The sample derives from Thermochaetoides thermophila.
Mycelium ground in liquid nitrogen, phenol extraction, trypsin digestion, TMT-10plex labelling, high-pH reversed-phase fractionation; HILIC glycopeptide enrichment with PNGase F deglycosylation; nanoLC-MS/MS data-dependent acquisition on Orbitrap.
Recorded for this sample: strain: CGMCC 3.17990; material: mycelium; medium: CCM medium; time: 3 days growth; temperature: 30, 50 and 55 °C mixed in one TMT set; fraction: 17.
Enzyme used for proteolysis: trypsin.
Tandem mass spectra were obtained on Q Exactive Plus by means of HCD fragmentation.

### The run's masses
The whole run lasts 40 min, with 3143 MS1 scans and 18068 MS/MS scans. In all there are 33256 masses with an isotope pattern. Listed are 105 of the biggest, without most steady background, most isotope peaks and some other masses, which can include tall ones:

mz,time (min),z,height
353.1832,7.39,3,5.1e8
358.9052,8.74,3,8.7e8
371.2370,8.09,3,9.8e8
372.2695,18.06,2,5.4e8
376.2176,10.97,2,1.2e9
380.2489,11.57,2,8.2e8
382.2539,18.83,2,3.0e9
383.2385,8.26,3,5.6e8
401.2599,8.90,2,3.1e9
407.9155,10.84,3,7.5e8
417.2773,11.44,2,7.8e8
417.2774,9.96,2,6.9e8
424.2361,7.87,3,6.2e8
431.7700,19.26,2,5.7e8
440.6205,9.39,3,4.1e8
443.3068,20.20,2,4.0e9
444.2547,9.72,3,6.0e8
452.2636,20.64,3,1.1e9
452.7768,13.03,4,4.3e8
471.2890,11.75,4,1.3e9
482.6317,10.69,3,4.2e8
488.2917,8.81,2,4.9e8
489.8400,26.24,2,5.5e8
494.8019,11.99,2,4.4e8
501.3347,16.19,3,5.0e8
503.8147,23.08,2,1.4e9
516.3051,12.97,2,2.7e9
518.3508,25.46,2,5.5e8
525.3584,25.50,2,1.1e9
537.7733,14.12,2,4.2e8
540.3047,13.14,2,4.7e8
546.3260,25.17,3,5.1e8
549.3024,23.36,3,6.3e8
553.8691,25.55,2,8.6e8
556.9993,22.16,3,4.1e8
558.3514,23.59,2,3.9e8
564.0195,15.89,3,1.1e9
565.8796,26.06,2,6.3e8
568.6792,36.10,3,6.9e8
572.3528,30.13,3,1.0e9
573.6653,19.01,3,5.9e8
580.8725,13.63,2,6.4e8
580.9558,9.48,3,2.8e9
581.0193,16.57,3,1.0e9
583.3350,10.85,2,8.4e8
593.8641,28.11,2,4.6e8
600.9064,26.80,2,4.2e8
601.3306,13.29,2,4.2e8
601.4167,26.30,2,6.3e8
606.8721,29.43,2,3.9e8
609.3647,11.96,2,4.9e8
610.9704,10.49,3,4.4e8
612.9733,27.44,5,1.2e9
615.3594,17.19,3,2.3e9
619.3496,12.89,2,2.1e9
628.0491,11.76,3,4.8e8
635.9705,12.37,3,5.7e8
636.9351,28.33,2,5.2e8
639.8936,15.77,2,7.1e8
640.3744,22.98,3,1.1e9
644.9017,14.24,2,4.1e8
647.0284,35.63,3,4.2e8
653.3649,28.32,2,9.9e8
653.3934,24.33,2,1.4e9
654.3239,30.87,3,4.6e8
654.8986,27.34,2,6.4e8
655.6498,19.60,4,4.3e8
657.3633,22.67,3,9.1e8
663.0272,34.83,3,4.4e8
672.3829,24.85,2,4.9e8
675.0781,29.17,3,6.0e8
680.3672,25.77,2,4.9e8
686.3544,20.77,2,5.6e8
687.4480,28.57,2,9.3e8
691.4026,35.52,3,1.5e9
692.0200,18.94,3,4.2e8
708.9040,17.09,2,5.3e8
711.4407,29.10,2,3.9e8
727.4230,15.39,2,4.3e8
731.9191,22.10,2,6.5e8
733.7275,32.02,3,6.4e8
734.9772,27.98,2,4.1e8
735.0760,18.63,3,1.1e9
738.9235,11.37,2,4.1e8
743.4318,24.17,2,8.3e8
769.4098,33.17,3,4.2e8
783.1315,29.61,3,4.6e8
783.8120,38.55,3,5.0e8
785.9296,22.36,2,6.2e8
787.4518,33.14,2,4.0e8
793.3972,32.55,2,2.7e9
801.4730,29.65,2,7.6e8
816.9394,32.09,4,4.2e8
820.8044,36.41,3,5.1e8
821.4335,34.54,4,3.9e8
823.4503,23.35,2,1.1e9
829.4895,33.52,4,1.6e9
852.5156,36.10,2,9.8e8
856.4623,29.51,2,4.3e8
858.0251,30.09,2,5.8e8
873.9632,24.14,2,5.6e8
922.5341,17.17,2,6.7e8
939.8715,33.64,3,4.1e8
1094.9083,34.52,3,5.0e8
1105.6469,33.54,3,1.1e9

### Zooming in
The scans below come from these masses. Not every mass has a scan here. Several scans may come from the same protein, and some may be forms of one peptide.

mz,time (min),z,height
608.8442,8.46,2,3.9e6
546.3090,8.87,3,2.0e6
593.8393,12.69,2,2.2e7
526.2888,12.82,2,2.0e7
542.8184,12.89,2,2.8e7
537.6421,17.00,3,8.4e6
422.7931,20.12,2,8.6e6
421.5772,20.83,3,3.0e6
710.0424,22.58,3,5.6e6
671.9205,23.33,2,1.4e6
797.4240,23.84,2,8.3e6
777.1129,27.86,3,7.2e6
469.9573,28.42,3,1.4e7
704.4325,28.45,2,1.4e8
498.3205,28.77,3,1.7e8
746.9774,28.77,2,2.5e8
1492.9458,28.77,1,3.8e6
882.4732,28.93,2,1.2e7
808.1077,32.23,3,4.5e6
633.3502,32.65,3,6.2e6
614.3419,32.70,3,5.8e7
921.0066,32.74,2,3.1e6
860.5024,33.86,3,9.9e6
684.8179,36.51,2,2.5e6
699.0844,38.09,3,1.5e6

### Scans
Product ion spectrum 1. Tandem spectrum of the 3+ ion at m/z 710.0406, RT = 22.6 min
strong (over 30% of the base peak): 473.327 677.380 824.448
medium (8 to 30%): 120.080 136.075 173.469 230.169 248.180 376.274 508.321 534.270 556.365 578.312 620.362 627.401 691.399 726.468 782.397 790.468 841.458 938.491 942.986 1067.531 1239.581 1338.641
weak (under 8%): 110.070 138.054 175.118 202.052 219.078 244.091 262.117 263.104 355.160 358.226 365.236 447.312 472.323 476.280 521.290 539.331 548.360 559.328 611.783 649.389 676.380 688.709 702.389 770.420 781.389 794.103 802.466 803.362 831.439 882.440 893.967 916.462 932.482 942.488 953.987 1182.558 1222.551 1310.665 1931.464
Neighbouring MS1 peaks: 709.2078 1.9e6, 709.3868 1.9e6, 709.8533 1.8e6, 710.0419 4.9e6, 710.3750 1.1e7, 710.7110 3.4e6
First choice: (+229.16)-QYGVFNEN(+0.98)GVVAM(+15.99)PK(+229.16) 99%
Peak annotations: y1 at 376.274; y2 at 473.327; y3 at 620.362; y4 at 691.399; y5 at 790.468; b1 at 358.226; b2 at 521.290; b3 at 578.312; b4 at 677.380; b5 at 824.448; b6 at 938.491; b7 at 1067.531; b8 at 1182.558; b9 at 1239.581; b10 at 1338.641; y3-CH4SO at 556.365; y4-CH4SO at 627.401; y5-CH4SO at 726.468; b9-NH3 at 1222.551; a4 at 649.389; p-CH4SO+++ at 688.709; int. AM(+15.99) at 219.078; int. NE at 244.091; int. FN at 262.117; immonium F at 120.080; immonium Y at 136.075; intact tag at 230.169

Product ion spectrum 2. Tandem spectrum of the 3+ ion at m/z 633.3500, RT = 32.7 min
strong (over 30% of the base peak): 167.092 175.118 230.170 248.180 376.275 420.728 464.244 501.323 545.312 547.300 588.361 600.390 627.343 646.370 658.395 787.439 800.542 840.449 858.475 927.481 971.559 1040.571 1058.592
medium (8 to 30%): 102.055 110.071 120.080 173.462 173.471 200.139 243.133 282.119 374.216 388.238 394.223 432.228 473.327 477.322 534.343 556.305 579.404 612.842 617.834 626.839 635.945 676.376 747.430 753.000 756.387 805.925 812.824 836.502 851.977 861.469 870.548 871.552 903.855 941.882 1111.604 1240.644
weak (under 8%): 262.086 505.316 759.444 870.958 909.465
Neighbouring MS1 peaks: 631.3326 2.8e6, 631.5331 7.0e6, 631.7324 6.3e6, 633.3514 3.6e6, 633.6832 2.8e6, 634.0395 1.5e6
First choice: (+229.16)-DSILEALSH(+57.02)VC(+57.02)VIR 90%
Peak annotations: y1 at 175.118; y4 at 547.300; y5 at 646.370; y6 at 840.449; y6++ at 420.728; y7 at 927.481; y7++ at 464.244; y8 at 1040.571; y9 at 1111.604; y9++ at 556.305; y10 at 1240.644; b2 at 432.228; b3 at 545.312; b4 at 658.395; b5 at 787.439; b6 at 858.475; b7 at 971.559; b8 at 1058.592; b9++ at 626.839; b10++ at 676.376; b11++ at 756.387; b12++ at 805.925; y7-H2O at 909.465; b9-H2O++ at 617.834; a5 at 759.444; p-H2O+++ at 627.343; int. LE at 243.133; int. SH(+57.02) at 282.119; immonium E at 102.055; immonium H at 110.071; intact tag at 230.170

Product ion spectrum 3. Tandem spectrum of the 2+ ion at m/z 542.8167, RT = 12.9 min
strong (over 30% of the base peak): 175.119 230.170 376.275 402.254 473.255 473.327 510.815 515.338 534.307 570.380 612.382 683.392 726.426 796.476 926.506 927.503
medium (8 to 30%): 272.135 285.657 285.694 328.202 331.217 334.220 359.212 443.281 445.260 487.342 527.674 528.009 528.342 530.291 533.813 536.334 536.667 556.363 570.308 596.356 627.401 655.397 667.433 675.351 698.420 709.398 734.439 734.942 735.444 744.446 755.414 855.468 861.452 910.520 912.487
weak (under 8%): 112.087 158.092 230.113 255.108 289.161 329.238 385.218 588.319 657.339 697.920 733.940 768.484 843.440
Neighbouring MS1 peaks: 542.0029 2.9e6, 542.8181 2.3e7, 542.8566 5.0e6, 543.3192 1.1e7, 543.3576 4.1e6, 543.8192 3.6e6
First choice: (+229.16)-ENPIINR 99%
Peak annotations: y1 at 175.119; y2 at 289.161; y5 at 612.382; y6 at 726.426; b1 at 359.212; b2 at 473.255; b3 at 570.308; b4 at 683.392; b5 at 796.476; b6 at 910.520; y1-NH3 at 158.092; y2-NH3 at 272.135; y3-NH3 at 385.218; y6-NH3 at 709.398; a1 at 331.217; a2 at 445.260; a4 at 655.397; a5 at 768.484; p-H2O++ at 533.813; p-NH3++ at 534.307; immonium R-NH3 at 112.087; intact tag at 230.170

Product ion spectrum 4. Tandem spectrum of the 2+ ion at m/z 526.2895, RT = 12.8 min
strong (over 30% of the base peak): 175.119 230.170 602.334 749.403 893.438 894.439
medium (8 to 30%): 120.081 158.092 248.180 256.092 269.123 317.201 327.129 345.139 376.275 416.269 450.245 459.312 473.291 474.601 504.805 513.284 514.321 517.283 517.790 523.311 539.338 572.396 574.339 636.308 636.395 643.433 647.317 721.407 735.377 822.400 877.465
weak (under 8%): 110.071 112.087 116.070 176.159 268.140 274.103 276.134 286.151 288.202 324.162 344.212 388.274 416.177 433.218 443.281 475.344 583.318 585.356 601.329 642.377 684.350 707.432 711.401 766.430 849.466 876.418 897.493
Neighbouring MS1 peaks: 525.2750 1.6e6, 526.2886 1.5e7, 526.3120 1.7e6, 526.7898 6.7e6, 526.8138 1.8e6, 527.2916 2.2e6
First choice: (+229.16)-SVGEFQR 99%
Peak annotations: y1 at 175.119; y3 at 450.245; y5 at 636.308; y6 at 735.377; b1 at 317.201; b2 at 416.269; b3 at 473.291; b4 at 602.334; b5 at 749.403; b6 at 877.465; y1-NH3 at 158.092; y2-NH3 at 286.151; y3-NH3 at 433.218; a2 at 388.274; a4 at 574.339; a5 at 721.407; a6 at 849.466; p-H2O++ at 517.283; immonium R-NH3 at 112.087; immonium F at 120.081; intact tag at 230.170

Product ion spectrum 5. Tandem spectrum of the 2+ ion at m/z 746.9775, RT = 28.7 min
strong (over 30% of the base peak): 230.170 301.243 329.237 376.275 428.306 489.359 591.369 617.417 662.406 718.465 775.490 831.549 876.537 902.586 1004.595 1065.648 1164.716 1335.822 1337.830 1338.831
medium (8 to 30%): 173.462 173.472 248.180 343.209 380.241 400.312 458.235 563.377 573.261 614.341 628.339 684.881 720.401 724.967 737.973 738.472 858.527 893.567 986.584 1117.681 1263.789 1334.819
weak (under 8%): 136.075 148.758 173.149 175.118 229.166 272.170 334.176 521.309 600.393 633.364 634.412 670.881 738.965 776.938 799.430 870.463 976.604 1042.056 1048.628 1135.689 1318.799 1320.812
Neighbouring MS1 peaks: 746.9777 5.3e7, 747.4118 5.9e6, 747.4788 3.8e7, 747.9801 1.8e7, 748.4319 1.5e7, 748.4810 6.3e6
First choice: (+229.16)-VVYALTQIK(+229.16) 99%
Peak annotations: y1 at 376.275; y2 at 489.359; y3 at 617.417; y4 at 718.465; y5 at 831.549; y6 at 902.586; y7 at 1065.648; y8 at 1164.716; b1 at 329.237; b2 at 428.306; b3 at 591.369; b4 at 662.406; b5 at 775.490; b6 at 876.537; b7 at 1004.595; b8 at 1117.681; y3-NH3 at 600.393; y7-NH3 at 1048.628; b6-H2O at 858.527; b7-H2O at 986.584; a1 at 301.243; a2 at 400.312; a3 at 563.377; a4 at 634.412; a7 at 976.604; p-H2O++ at 737.973; int. VYA at 334.176; immonium Y at 136.075; intact tag at 230.170; p-H2O++ M+1 at 738.472

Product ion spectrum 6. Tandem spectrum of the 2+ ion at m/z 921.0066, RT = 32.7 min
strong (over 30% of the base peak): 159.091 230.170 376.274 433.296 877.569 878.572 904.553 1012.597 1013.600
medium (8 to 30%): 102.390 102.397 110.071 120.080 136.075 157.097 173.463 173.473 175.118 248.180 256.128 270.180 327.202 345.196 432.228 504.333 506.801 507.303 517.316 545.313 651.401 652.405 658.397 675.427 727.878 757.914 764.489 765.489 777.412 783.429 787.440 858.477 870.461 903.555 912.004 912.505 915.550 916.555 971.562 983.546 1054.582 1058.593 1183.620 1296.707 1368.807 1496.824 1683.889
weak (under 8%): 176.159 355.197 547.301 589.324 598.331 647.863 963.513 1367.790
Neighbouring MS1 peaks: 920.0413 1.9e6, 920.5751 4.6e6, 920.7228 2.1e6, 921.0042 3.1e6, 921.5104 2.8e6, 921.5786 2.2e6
Against scan 2, this peptide measures about 57.03 Da lighter. The peaks in common include scan 2's b3, b4, b5, b6, b7, b8, y1 and y4. Shifted by that mass, divided by the ion's charge: scan 2's b9++ to 598.331, b10++ to 647.863, b11++ to 727.878, b12++ to 777.412, y6 to 783.429.
First choice: (+229.16)-DSILEALSHVC(+57.02)VIR 99%
Peak annotations: y1 at 175.118; y4 at 547.301; y6 at 783.429; y7 at 870.461; y8 at 983.546; y9 at 1054.582; y10 at 1183.620; y11 at 1296.707; y13 at 1496.824; b1 at 345.196; b2 at 432.228; b3 at 545.313; b4 at 658.397; b5 at 787.440; b6 at 858.477; b7 at 971.562; b8 at 1058.593; b9++ at 598.331; b10++ at 647.863; b11++ at 727.878; b12++ at 777.412; b9-H2O++ at 589.324; a3 at 517.316; p-H2O++ at 912.004; p-NH3++ at 912.505; immonium H at 110.071; intact tag at 230.170

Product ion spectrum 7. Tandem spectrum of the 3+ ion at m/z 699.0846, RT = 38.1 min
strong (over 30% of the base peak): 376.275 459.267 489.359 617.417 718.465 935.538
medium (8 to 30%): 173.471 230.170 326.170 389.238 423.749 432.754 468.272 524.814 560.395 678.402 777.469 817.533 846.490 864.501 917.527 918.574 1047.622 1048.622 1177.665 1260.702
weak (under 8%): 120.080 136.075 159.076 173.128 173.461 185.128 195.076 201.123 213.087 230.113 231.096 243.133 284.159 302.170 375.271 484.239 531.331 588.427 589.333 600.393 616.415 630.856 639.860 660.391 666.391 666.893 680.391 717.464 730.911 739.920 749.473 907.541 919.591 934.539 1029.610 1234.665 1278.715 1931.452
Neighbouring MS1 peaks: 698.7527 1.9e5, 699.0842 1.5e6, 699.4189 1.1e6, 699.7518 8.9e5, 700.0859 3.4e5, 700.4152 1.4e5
First choice: (+229.16)-LTSFVSALQ(+0.98)TVTGALK(+229.16) 99%
Peak annotations: y1 at 376.275; y2 at 489.359; y3 at 560.395; y4 at 617.417; y5 at 718.465; y6 at 817.533; y7 at 918.574; y8 at 1047.622; b3 at 531.331; b4 at 678.402; b5 at 777.469; b6 at 864.501; b7 at 935.538; b8 at 1048.622; b9 at 1177.665; b10 at 1278.715; y4-NH3 at 600.393; y8-H2O at 1029.610; b4-H2O at 660.391; b6-H2O at 846.490; b7-H2O at 917.527; b10-H2O at 1260.702; a5 at 749.473; a7 at 907.541; int. SA at 159.076; int. TV-CO at 173.128; int. AL at 185.128; int. TV at 201.123; int. Q(+0.98)T-H2O at 213.087; int. TGA at 230.113; int. Q(+0.98)T at 231.096; int. LQ(+0.98) at 243.133; int. TVT-H2O at 284.159; int. TVT at 302.170; immonium F at 120.080; intact tag at 230.170

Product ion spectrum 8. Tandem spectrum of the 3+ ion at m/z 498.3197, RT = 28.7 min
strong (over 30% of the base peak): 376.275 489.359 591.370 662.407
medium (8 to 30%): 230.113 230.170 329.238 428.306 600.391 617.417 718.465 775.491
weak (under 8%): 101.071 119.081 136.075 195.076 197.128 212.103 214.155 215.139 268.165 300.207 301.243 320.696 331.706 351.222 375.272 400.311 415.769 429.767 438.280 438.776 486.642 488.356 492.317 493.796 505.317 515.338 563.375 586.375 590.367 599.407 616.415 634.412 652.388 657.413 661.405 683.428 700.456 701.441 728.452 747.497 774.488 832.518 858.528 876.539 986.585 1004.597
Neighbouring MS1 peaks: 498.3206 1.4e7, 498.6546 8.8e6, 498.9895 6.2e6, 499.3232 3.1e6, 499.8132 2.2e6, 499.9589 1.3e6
The same neutral mass as scan 5, at another charge and at about the same time. Recurring here: that scan's b4, b5, b6, b7, y1, y2, y3 and y4.
First choice: (+229.16)-VVYALTQIK(+229.16) 99%
Peak annotations: y1 at 376.275; y2 at 489.359; y3 at 617.417; y4 at 718.465; b1 at 329.238; b2 at 428.306; b3 at 591.370; b4 at 662.407; b5 at 775.491; b6 at 876.539; b7 at 1004.597; y3-H2O at 599.407; y3-NH3 at 600.391; y4-H2O at 700.456; y4-NH3 at 701.441; y4-NH3++ at 351.222; b6-H2O at 858.528; b7-H2O at 986.585; a1 at 301.243; a2 at 400.311; a3 at 563.375; a4 at 634.412; a5 at 747.497; p-H2O+++ at 492.317; int. LT-H2O at 197.128; int. TQ-H2O at 212.103; int. LT at 215.139; int. TQ at 230.113; immonium Q at 101.071; immonium Y at 136.075; intact tag at 230.170

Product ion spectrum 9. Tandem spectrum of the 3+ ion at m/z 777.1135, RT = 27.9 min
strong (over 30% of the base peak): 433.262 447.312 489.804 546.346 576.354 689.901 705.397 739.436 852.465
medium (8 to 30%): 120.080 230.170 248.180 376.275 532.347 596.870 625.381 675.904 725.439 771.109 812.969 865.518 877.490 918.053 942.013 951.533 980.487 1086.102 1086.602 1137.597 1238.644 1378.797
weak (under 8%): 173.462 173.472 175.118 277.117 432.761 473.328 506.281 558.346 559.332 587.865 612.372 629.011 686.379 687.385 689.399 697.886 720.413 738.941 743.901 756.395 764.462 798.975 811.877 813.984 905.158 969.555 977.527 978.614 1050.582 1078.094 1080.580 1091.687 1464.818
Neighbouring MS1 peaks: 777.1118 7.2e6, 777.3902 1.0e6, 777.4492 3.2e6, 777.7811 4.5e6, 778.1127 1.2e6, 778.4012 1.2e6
First choice: (+229.16)-YK(+229.16)DLITGEVFEEAK(+229.16) 99%
Peak annotations: y1 at 376.275; y2 at 447.312; y3 at 576.354; y4 at 705.397; y5 at 852.465; y6 at 951.533; y7 at 1080.580; y8 at 1137.597; y9 at 1238.644; y11 at 1464.818; b3 at 865.518; b3++ at 433.262; b4++ at 489.804; b5 at 1091.687; b5++ at 546.346; b6++ at 596.870; b7++ at 625.381; b8 at 1378.797; b8++ at 689.901; b9++ at 739.436; b10++ at 812.969; b11++ at 877.490; b12++ at 942.013; b13++ at 977.527; y3-H2O at 558.346; y3-NH3 at 559.332; y4-H2O at 687.385; b6-H2O++ at 587.865; p-H2O+++ at 771.109; int. FE at 277.117; immonium F at 120.080; intact tag at 230.170

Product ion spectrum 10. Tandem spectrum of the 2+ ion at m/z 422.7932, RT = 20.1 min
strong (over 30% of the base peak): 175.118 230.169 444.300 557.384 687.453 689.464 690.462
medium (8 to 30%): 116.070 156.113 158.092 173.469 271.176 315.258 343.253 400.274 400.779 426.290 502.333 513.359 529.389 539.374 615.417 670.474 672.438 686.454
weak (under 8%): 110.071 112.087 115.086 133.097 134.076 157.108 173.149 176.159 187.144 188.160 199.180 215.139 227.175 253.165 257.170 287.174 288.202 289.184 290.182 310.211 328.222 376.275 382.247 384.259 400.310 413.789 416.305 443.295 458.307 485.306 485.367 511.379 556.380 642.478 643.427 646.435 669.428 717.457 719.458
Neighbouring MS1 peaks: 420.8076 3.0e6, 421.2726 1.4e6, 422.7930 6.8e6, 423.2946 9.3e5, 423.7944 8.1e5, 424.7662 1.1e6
First choice: no reliable match

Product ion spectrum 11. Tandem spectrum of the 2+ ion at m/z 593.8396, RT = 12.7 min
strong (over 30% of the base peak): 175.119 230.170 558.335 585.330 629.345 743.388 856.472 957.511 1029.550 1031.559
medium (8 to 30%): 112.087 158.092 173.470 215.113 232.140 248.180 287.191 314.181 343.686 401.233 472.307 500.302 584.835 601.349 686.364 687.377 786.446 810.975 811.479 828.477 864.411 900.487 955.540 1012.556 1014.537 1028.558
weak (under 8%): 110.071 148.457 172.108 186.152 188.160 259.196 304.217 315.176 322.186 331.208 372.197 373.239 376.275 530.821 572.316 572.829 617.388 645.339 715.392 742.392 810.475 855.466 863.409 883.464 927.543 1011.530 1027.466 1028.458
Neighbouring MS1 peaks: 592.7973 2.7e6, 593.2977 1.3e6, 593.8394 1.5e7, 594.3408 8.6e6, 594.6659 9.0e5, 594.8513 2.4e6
First choice: (+229.16)-GNVEGGIVGR 99%
Peak annotations: y1 at 175.119; y2 at 232.140; y3 at 331.208; y6 at 558.335; y7 at 687.377; y8 at 786.446; y9 at 900.487; b1 at 287.191; b2 at 401.233; b3 at 500.302; b4 at 629.345; b5 at 686.364; b6 at 743.388; b7 at 856.472; b8 at 955.540; b9 at 1012.556; y1-NH3 at 158.092; y2-NH3 at 215.113; y3-NH3 at 314.181; y9-NH3 at 883.464; a1 at 259.196; a2 at 373.239; a3 at 472.307; a4 at 601.349; a6 at 715.392; a7 at 828.477; a8 at 927.543; p-H2O++ at 584.835; p-NH3++ at 585.330; immonium R-NH3 at 112.087; intact tag at 230.170

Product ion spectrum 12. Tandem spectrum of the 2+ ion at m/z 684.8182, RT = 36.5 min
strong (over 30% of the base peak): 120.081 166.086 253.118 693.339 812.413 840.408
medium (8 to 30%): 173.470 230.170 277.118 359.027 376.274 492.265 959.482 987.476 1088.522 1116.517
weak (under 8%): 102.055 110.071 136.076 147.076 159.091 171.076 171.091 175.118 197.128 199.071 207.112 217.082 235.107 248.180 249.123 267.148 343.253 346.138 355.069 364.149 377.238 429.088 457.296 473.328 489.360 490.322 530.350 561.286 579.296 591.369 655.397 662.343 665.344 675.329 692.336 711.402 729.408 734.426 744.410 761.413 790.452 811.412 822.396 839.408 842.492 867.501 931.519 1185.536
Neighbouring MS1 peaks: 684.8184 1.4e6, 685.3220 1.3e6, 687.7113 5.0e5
First choice: (+229.16)-FDSNFFESF 99%
Peak annotations: y1 at 166.086; y2 at 253.118; b1 at 377.238; b2 at 492.265; b3 at 579.296; b4 at 693.339; b5 at 840.408; b6 at 987.476; b7 at 1116.517; y2-H2O at 235.107; y3-H2O at 364.149; b3-H2O at 561.286; b4-H2O at 675.329; b5-H2O at 822.396; b8-H2O at 1185.536; a4 at 665.344; a5 at 812.413; a6 at 959.482; a7 at 1088.522; int. ES-H2O at 199.071; int. ES at 217.082; int. FE-CO at 249.123; int. FE at 277.118; immonium E at 102.055; immonium F at 120.081; intact tag at 230.170

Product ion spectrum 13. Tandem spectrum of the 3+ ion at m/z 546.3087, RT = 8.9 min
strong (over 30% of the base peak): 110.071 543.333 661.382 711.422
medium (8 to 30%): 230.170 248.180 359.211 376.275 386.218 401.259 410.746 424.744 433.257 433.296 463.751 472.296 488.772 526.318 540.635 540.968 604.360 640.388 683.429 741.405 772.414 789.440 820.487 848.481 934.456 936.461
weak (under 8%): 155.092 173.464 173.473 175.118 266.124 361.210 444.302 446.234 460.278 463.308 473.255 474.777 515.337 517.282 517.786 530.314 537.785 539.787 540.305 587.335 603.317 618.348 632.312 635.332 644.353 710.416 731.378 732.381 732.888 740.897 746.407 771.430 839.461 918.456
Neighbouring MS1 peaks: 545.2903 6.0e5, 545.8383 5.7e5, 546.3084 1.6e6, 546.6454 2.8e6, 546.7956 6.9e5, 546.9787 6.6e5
First choice: (+229.16)-ELAPAHQGGNGK(+229.16) 99%
Peak annotations: y1 at 376.275; y2 at 433.296; y4 at 604.360; y5 at 661.382; y6 at 789.440; y7++ at 463.751; b1 at 359.211; b2 at 472.296; b3 at 543.333; b4 at 640.388; b5 at 711.422; b6 at 848.481; b6++ at 424.744; b7++ at 488.772; b8++ at 517.282; y3-NH3 at 530.314; y4-NH3 at 587.335; y5-NH3 at 644.353; y6-NH3 at 772.414; a2 at 444.302; a3 at 515.337; a5 at 683.429; a6 at 820.487; p-H2O+++ at 540.305; p-NH3+++ at 540.635; int. HQ at 266.124; immonium H at 110.071; intact tag at 230.170; b8++ M+1 at 517.786; p-NH3+++ M+1 at 540.968

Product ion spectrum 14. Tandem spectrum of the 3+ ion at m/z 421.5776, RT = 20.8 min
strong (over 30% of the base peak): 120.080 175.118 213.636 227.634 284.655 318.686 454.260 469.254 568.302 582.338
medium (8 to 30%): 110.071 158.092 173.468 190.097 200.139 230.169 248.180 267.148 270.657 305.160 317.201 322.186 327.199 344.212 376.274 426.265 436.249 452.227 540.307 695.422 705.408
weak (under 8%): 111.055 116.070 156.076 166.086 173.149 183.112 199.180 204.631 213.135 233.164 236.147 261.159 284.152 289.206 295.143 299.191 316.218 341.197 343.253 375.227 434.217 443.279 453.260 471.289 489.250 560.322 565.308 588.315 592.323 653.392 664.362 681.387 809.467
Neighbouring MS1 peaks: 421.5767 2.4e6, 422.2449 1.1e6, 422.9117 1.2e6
First choice: (+229.16)-SHNIIFFR 99%
Peak annotations: y1 at 175.118; y2 at 322.186; y3 at 469.254; y4 at 582.338; y5 at 695.422; y6 at 809.467; b1 at 317.201; b2 at 454.260; b2++ at 227.634; b3 at 568.302; b3++ at 284.655; b4 at 681.387; b4++ at 341.197; y1-NH3 at 158.092; y2-NH3 at 305.160; y3-NH3 at 452.227; y4-NH3 at 565.308; b2-H2O at 436.249; b4-NH3 at 664.362; a1 at 289.206; a2 at 426.265; a3 at 540.307; a4 at 653.392; int. IF-CO at 233.164; int. IF at 261.159; int. FF-CO at 267.148; int. FF at 295.143; immonium H at 110.071; immonium F at 120.080; intact tag at 230.169

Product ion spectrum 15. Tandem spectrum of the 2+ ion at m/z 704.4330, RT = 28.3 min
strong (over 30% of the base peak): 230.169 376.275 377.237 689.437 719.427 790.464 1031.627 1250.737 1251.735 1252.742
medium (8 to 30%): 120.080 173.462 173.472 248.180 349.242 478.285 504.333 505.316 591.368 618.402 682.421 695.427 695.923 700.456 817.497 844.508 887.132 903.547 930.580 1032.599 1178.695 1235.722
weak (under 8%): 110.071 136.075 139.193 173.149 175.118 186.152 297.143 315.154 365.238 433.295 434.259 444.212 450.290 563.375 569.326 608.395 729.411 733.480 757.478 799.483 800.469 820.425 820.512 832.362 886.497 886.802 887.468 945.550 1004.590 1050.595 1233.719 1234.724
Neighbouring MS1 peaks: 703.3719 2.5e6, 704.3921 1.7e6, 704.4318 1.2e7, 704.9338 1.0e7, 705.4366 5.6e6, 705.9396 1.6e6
First choice: (+229.16)-FTLQALEK(+229.16) 99%
Peak annotations: y1 at 376.275; y2 at 505.316; y3 at 618.402; y4 at 689.437; y5 at 817.497; y6 at 930.580; y7 at 1031.627; b1 at 377.237; b2 at 478.285; b3 at 591.368; b4 at 719.427; b5 at 790.464; b6 at 903.547; b7 at 1032.599; y5-H2O at 799.483; y5-NH3 at 800.469; a1 at 349.242; a2 at 450.290; a3 at 563.375; a7 at 1004.590; p-H2O++ at 695.427; p-NH3++ at 695.923; immonium F at 120.080; intact tag at 230.169

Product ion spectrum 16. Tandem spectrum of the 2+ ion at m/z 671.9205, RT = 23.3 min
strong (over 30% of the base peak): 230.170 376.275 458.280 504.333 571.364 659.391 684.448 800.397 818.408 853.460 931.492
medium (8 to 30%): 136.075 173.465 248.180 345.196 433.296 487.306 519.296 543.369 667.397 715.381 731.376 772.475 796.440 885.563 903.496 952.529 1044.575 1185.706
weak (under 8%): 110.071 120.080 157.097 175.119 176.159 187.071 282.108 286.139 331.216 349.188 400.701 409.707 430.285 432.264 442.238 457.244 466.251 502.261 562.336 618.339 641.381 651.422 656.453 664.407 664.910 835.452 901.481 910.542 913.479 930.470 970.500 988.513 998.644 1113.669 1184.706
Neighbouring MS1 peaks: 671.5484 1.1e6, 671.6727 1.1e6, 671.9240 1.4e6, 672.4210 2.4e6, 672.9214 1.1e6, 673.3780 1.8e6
First choice: (+229.16)-DLIIPQ(+0.98)GK(+229.16) 99%
Peak annotations: y1 at 376.275; y2 at 433.296; y3 at 562.336; y4 at 659.391; y5 at 772.475; y6 at 885.563; y7 at 998.644; b1 at 345.196; b2 at 458.280; b3 at 571.364; b4 at 684.448; b6 at 910.542; y4-H2O at 641.381; a2 at 430.285; a3 at 543.369; a4 at 656.453; intact tag at 230.170

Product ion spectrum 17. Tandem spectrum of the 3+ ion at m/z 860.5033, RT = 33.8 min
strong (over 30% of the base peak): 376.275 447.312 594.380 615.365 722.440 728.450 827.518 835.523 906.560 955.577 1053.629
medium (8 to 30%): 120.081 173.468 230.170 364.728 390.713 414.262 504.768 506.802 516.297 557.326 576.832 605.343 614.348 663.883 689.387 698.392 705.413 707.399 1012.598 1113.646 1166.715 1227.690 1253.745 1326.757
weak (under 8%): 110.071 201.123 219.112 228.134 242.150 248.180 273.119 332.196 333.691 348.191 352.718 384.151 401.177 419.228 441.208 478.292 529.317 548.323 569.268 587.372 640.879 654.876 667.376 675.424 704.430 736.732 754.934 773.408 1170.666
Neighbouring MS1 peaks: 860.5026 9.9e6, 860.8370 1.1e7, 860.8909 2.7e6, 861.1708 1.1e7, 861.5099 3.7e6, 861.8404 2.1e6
First choice: (+229.16)-GQTVLVQGTGGVSLFALQFAK(+229.16) 99%
Peak annotations: y1 at 376.275; y2 at 447.312; y3 at 594.380; y4 at 722.440; y5 at 835.523; y6 at 906.560; y7 at 1053.629; y8 at 1166.715; y9 at 1253.745; b3 at 516.297; b4 at 615.365; b5 at 728.450; b6 at 827.518; b7 at 955.577; b8 at 1012.598; b9 at 1113.646; b10 at 1170.666; b11 at 1227.690; b12 at 1326.757; y4-H2O at 704.430; a4 at 587.372; int. TV at 201.123; int. FA at 219.112; int. VQ at 228.134; int. LQ at 242.150; int. GTGG at 273.119; int. LFA at 332.196; int. SLF at 348.191; int. SLFA at 419.228; immonium F at 120.081; intact tag at 230.170

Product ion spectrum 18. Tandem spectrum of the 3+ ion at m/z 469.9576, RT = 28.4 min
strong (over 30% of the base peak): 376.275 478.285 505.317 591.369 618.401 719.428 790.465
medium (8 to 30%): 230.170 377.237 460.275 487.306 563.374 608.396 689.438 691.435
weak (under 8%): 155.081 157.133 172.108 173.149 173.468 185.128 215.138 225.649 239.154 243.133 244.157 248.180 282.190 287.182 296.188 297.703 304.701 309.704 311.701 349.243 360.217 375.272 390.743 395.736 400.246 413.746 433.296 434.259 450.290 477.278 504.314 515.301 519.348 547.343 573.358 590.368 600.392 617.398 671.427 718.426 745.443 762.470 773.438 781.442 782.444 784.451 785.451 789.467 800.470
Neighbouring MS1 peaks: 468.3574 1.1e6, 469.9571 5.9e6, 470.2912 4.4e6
Same neutral mass as scan 15, in a different charge state and at about the same time. The peaks in common include that scan's b2, b3, b4, b5, y1, y2, y3 and y4.
First choice: (+229.16)-FTLQALEK(+229.16) 99%
Peak annotations: y1 at 376.275; y2 at 505.317; y3 at 618.401; y3++ at 309.704; y4 at 689.438; b1 at 377.237; b2 at 478.285; b3 at 591.369; b4 at 719.428; b5 at 790.465; y2-H2O at 487.306; y2-H2O++ at 244.157; y3-H2O at 600.392; y4-H2O at 671.427; y5-NH3 at 800.470; y5-H2O++ at 400.246; b2-H2O at 460.275; b3-H2O at 573.358; b5-NH3 at 773.438; a1 at 349.243; a2 at 450.290; a3 at 563.374; a4 at 691.435; a5 at 762.470; int. AL-CO at 157.133; int. AL at 185.128; int. TL at 215.138; int. LE at 243.133; intact tag at 230.170

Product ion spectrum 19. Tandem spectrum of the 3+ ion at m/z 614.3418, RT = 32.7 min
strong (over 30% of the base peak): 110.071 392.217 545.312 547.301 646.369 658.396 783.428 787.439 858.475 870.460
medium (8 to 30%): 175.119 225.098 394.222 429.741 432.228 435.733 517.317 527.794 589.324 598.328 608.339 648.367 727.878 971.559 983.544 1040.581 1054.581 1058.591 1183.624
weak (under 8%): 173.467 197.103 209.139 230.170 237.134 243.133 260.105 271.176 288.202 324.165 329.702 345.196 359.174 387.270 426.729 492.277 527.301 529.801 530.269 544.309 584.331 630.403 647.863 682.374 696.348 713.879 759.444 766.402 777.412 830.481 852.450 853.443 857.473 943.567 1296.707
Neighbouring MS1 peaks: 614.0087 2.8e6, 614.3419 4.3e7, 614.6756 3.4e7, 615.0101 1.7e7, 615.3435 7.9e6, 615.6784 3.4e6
The same neutral mass as scan 6, at another charge and at about the same time. Recurring here: that scan's y1, y4, y6, y7, y8, y9, y10 and y11.
First choice: (+229.16)-DSILEALSHVC(+57.02)VIR 99%
Peak annotations: y1 at 175.119; y2 at 288.202; y3 at 387.270; y4 at 547.301; y5 at 646.369; y6 at 783.428; y6++ at 392.217; y7 at 870.460; y7++ at 435.733; y8 at 983.544; y8++ at 492.277; y9 at 1054.581; y9++ at 527.794; y10 at 1183.624; y11 at 1296.707; b1 at 345.196; b2 at 432.228; b3 at 545.312; b4 at 658.396; b5 at 787.439; b6 at 858.475; b7 at 971.559; b8 at 1058.591; b9++ at 598.328; b10++ at 647.863; b11++ at 727.878; b12++ at 777.412; y2-NH3 at 271.176; y6-NH3 at 766.402; y7-H2O at 852.450; y7-H2O++ at 426.729; b3-H2O at 527.301; b8-H2O at 1040.581; b9-H2O++ at 589.324; a3 at 517.317; a4 at 630.403; a5 at 759.444; a6 at 830.481; a7 at 943.567; p-H2O+++ at 608.339; int. SH-CO at 197.103; int. HV-CO at 209.139; int. SH at 225.098; int. HV at 237.134; int. LE at 243.133; int. VC(+57.02) at 260.105; int. SHV at 324.165; int. VC(+57.02)V at 359.174; immonium H at 110.071; intact tag at 230.170; b10++ M+1 at 648.367

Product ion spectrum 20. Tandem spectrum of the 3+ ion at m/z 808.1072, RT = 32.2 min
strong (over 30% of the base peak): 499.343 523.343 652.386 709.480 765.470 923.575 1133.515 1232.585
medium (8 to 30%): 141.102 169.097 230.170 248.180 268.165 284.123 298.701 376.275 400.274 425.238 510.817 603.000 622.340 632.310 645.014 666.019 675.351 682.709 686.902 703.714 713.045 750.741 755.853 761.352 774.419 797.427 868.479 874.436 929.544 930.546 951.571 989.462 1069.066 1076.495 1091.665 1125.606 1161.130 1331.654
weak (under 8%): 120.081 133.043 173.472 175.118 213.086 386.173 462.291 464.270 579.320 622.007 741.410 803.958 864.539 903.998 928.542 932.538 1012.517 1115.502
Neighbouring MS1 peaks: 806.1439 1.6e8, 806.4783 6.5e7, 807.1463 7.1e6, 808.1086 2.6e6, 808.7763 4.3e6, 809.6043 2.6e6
First choice: (+229.16)-GIVPLVDPAVVGSDIENANSAR 99%
Peak annotations: y1 at 175.118; y6 at 632.310; y7 at 761.352; y8 at 874.436; y9 at 989.462; y10 at 1076.495; y11 at 1133.515; y12 at 1232.585; y13 at 1331.654; b2 at 400.274; b3 at 499.343; b5 at 709.480; b7 at 923.575; b9 at 1091.665; y11-H2O at 1115.502; int. PA-CO at 141.102; int. PA at 169.097; int. DP at 213.086; int. PAV at 268.165; int. DPA at 284.123; int. PLVD at 425.238; intact tag at 230.170

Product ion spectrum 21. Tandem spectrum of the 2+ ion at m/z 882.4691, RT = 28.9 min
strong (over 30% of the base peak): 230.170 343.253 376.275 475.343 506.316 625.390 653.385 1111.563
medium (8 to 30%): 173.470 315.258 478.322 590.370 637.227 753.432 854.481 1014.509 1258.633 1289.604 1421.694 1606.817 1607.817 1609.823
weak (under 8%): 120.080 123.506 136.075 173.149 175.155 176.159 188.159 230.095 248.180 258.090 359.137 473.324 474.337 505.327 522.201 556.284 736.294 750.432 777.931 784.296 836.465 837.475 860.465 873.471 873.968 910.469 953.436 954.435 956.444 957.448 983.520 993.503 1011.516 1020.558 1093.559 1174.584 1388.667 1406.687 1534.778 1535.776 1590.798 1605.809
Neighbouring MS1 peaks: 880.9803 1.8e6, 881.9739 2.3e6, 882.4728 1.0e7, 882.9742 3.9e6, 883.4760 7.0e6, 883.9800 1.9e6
First choice: (+229.16)-LYFPC(+57.02)TYDVK(+229.16) 90%
Peak annotations: y1 at 376.275; y2 at 475.343; y3 at 590.370; y4 at 753.432; y5 at 854.481; y6 at 1014.509; y7 at 1111.563; y7++ at 556.284; y8 at 1258.633; y9 at 1421.694; b1 at 343.253; b2 at 506.316; b3 at 653.385; b4 at 750.432; b5 at 910.469; b6 at 1011.516; b7 at 1174.584; b8 at 1289.604; b9 at 1388.667; y5-H2O at 836.465; y7-H2O at 1093.559; b6-H2O at 993.503; a1 at 315.258; a2 at 478.322; a3 at 625.390; a6 at 983.520; p-H2O++ at 873.471; p-NH3++ at 873.968; int. PC(+57.02)-CO at 230.095; int. PC(+57.02) at 258.090; int. PC(+57.02)T at 359.137; int. PC(+57.02)TY at 522.201; int. PC(+57.02)TYD at 637.227; int. PC(+57.02)TYDV at 736.294; immonium F at 120.080; immonium Y at 136.075; intact tag at 230.170

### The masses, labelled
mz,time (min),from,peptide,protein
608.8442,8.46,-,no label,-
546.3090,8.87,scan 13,(+229.16)-ELAPAHQGGNGK(+229.16),Putative cell wall protein (G0SEF6)
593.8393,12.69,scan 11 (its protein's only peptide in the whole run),(+229.16)-GNVEGGIVGR,Ubiquinone biosynthesis protein (G0SB15) (rests on one peptide)
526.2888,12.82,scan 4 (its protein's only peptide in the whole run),(+229.16)-SVGEFQR,Putative heat shock protein (G0S8C8) (rests on one peptide)
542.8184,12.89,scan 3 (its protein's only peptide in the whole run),(+229.16)-ENPIINR,NFACT RNA-binding domain-containing protein (G0RZC9) (rests on one peptide)
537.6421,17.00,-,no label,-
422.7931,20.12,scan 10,no label,-
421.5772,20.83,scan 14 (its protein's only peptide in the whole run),(+229.16)-SHNIIFFR,Protein kinase domain-containing protein (G0S4T9) (rests on one peptide)
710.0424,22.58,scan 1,(+229.16)-QYGVFNEN(+0.98)GVVAM(+15.99)PK(+229.16),Alcohol dehydrogenase-like protein (G0SB93)
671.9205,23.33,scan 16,(+229.16)-DLIIPQ(+0.98)GK(+229.16),Alcohol dehydrogenase-like protein (G0SB93)
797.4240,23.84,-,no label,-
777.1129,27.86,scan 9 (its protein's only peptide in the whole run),(+229.16)-YK(+229.16)DLITGEVFEEAK(+229.16),Protein FYV10 (G0S679) (rests on one peptide)
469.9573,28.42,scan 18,(+229.16)-FTLQALEK(+229.16),Putative cell wall protein (G0SEF6)
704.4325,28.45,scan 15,(+229.16)-FTLQALEK(+229.16),Putative cell wall protein (G0SEF6)
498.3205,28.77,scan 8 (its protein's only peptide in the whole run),(+229.16)-VVYALTQIK(+229.16),Putative ribosomal protein (G0S6J7) (rests on one peptide)
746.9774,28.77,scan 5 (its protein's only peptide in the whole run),(+229.16)-VVYALTQIK(+229.16),Putative ribosomal protein (G0S6J7) (rests on one peptide)
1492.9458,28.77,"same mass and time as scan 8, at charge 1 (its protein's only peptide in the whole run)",(+229.16)-VVYALTQIK(+229.16),Putative ribosomal protein (G0S6J7) (rests on one peptide)
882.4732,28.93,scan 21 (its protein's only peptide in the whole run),(+229.16)-LYFPC(+57.02)TYDVK(+229.16),poly(A)-specific ribonuclease (G0S680) (rests on one peptide)
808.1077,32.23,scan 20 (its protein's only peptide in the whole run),(+229.16)-GIVPLVDPAVVGSDIENANSAR,Circumsporozoite protein (G0S2N3) (rests on one peptide)
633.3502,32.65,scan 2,(+229.16)-DSILEALSH(+57.02)VC(+57.02)VIR,Alcohol dehydrogenase-like protein (G0SB93)
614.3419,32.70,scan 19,(+229.16)-DSILEALSHVC(+57.02)VIR,Alcohol dehydrogenase-like protein (G0SB93)
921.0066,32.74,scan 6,(+229.16)-DSILEALSHVC(+57.02)VIR,Alcohol dehydrogenase-like protein (G0SB93)
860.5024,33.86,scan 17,(+229.16)-GQTVLVQGTGGVSLFALQFAK(+229.16),Alcohol dehydrogenase-like protein (G0SB93)
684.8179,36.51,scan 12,(+229.16)-FDSNFFESF,Putative cell wall protein (G0SEF6)
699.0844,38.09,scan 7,(+229.16)-LTSFVSALQ(+0.98)TVTGALK(+229.16),Putative cell wall protein (G0SEF6)

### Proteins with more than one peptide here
- Scans 1, 2, 6, 16, 17 and 19: 4 peptides of Alcohol dehydrogenase-like protein (CTHT_0049370, G0SB93, Chaetomium thermophilum). These scans cover residues 50-57, 124-138, 168-188 and 276-289 of its 346 residues.
- Scans 7, 12, 13, 15 and 18: 4 peptides of Putative cell wall protein (CTHT_0063570, G0SEF6, Chaetomium thermophilum). These scans cover residues 91-98, 164-179, 224-232 and 330-341 of its 400 residues.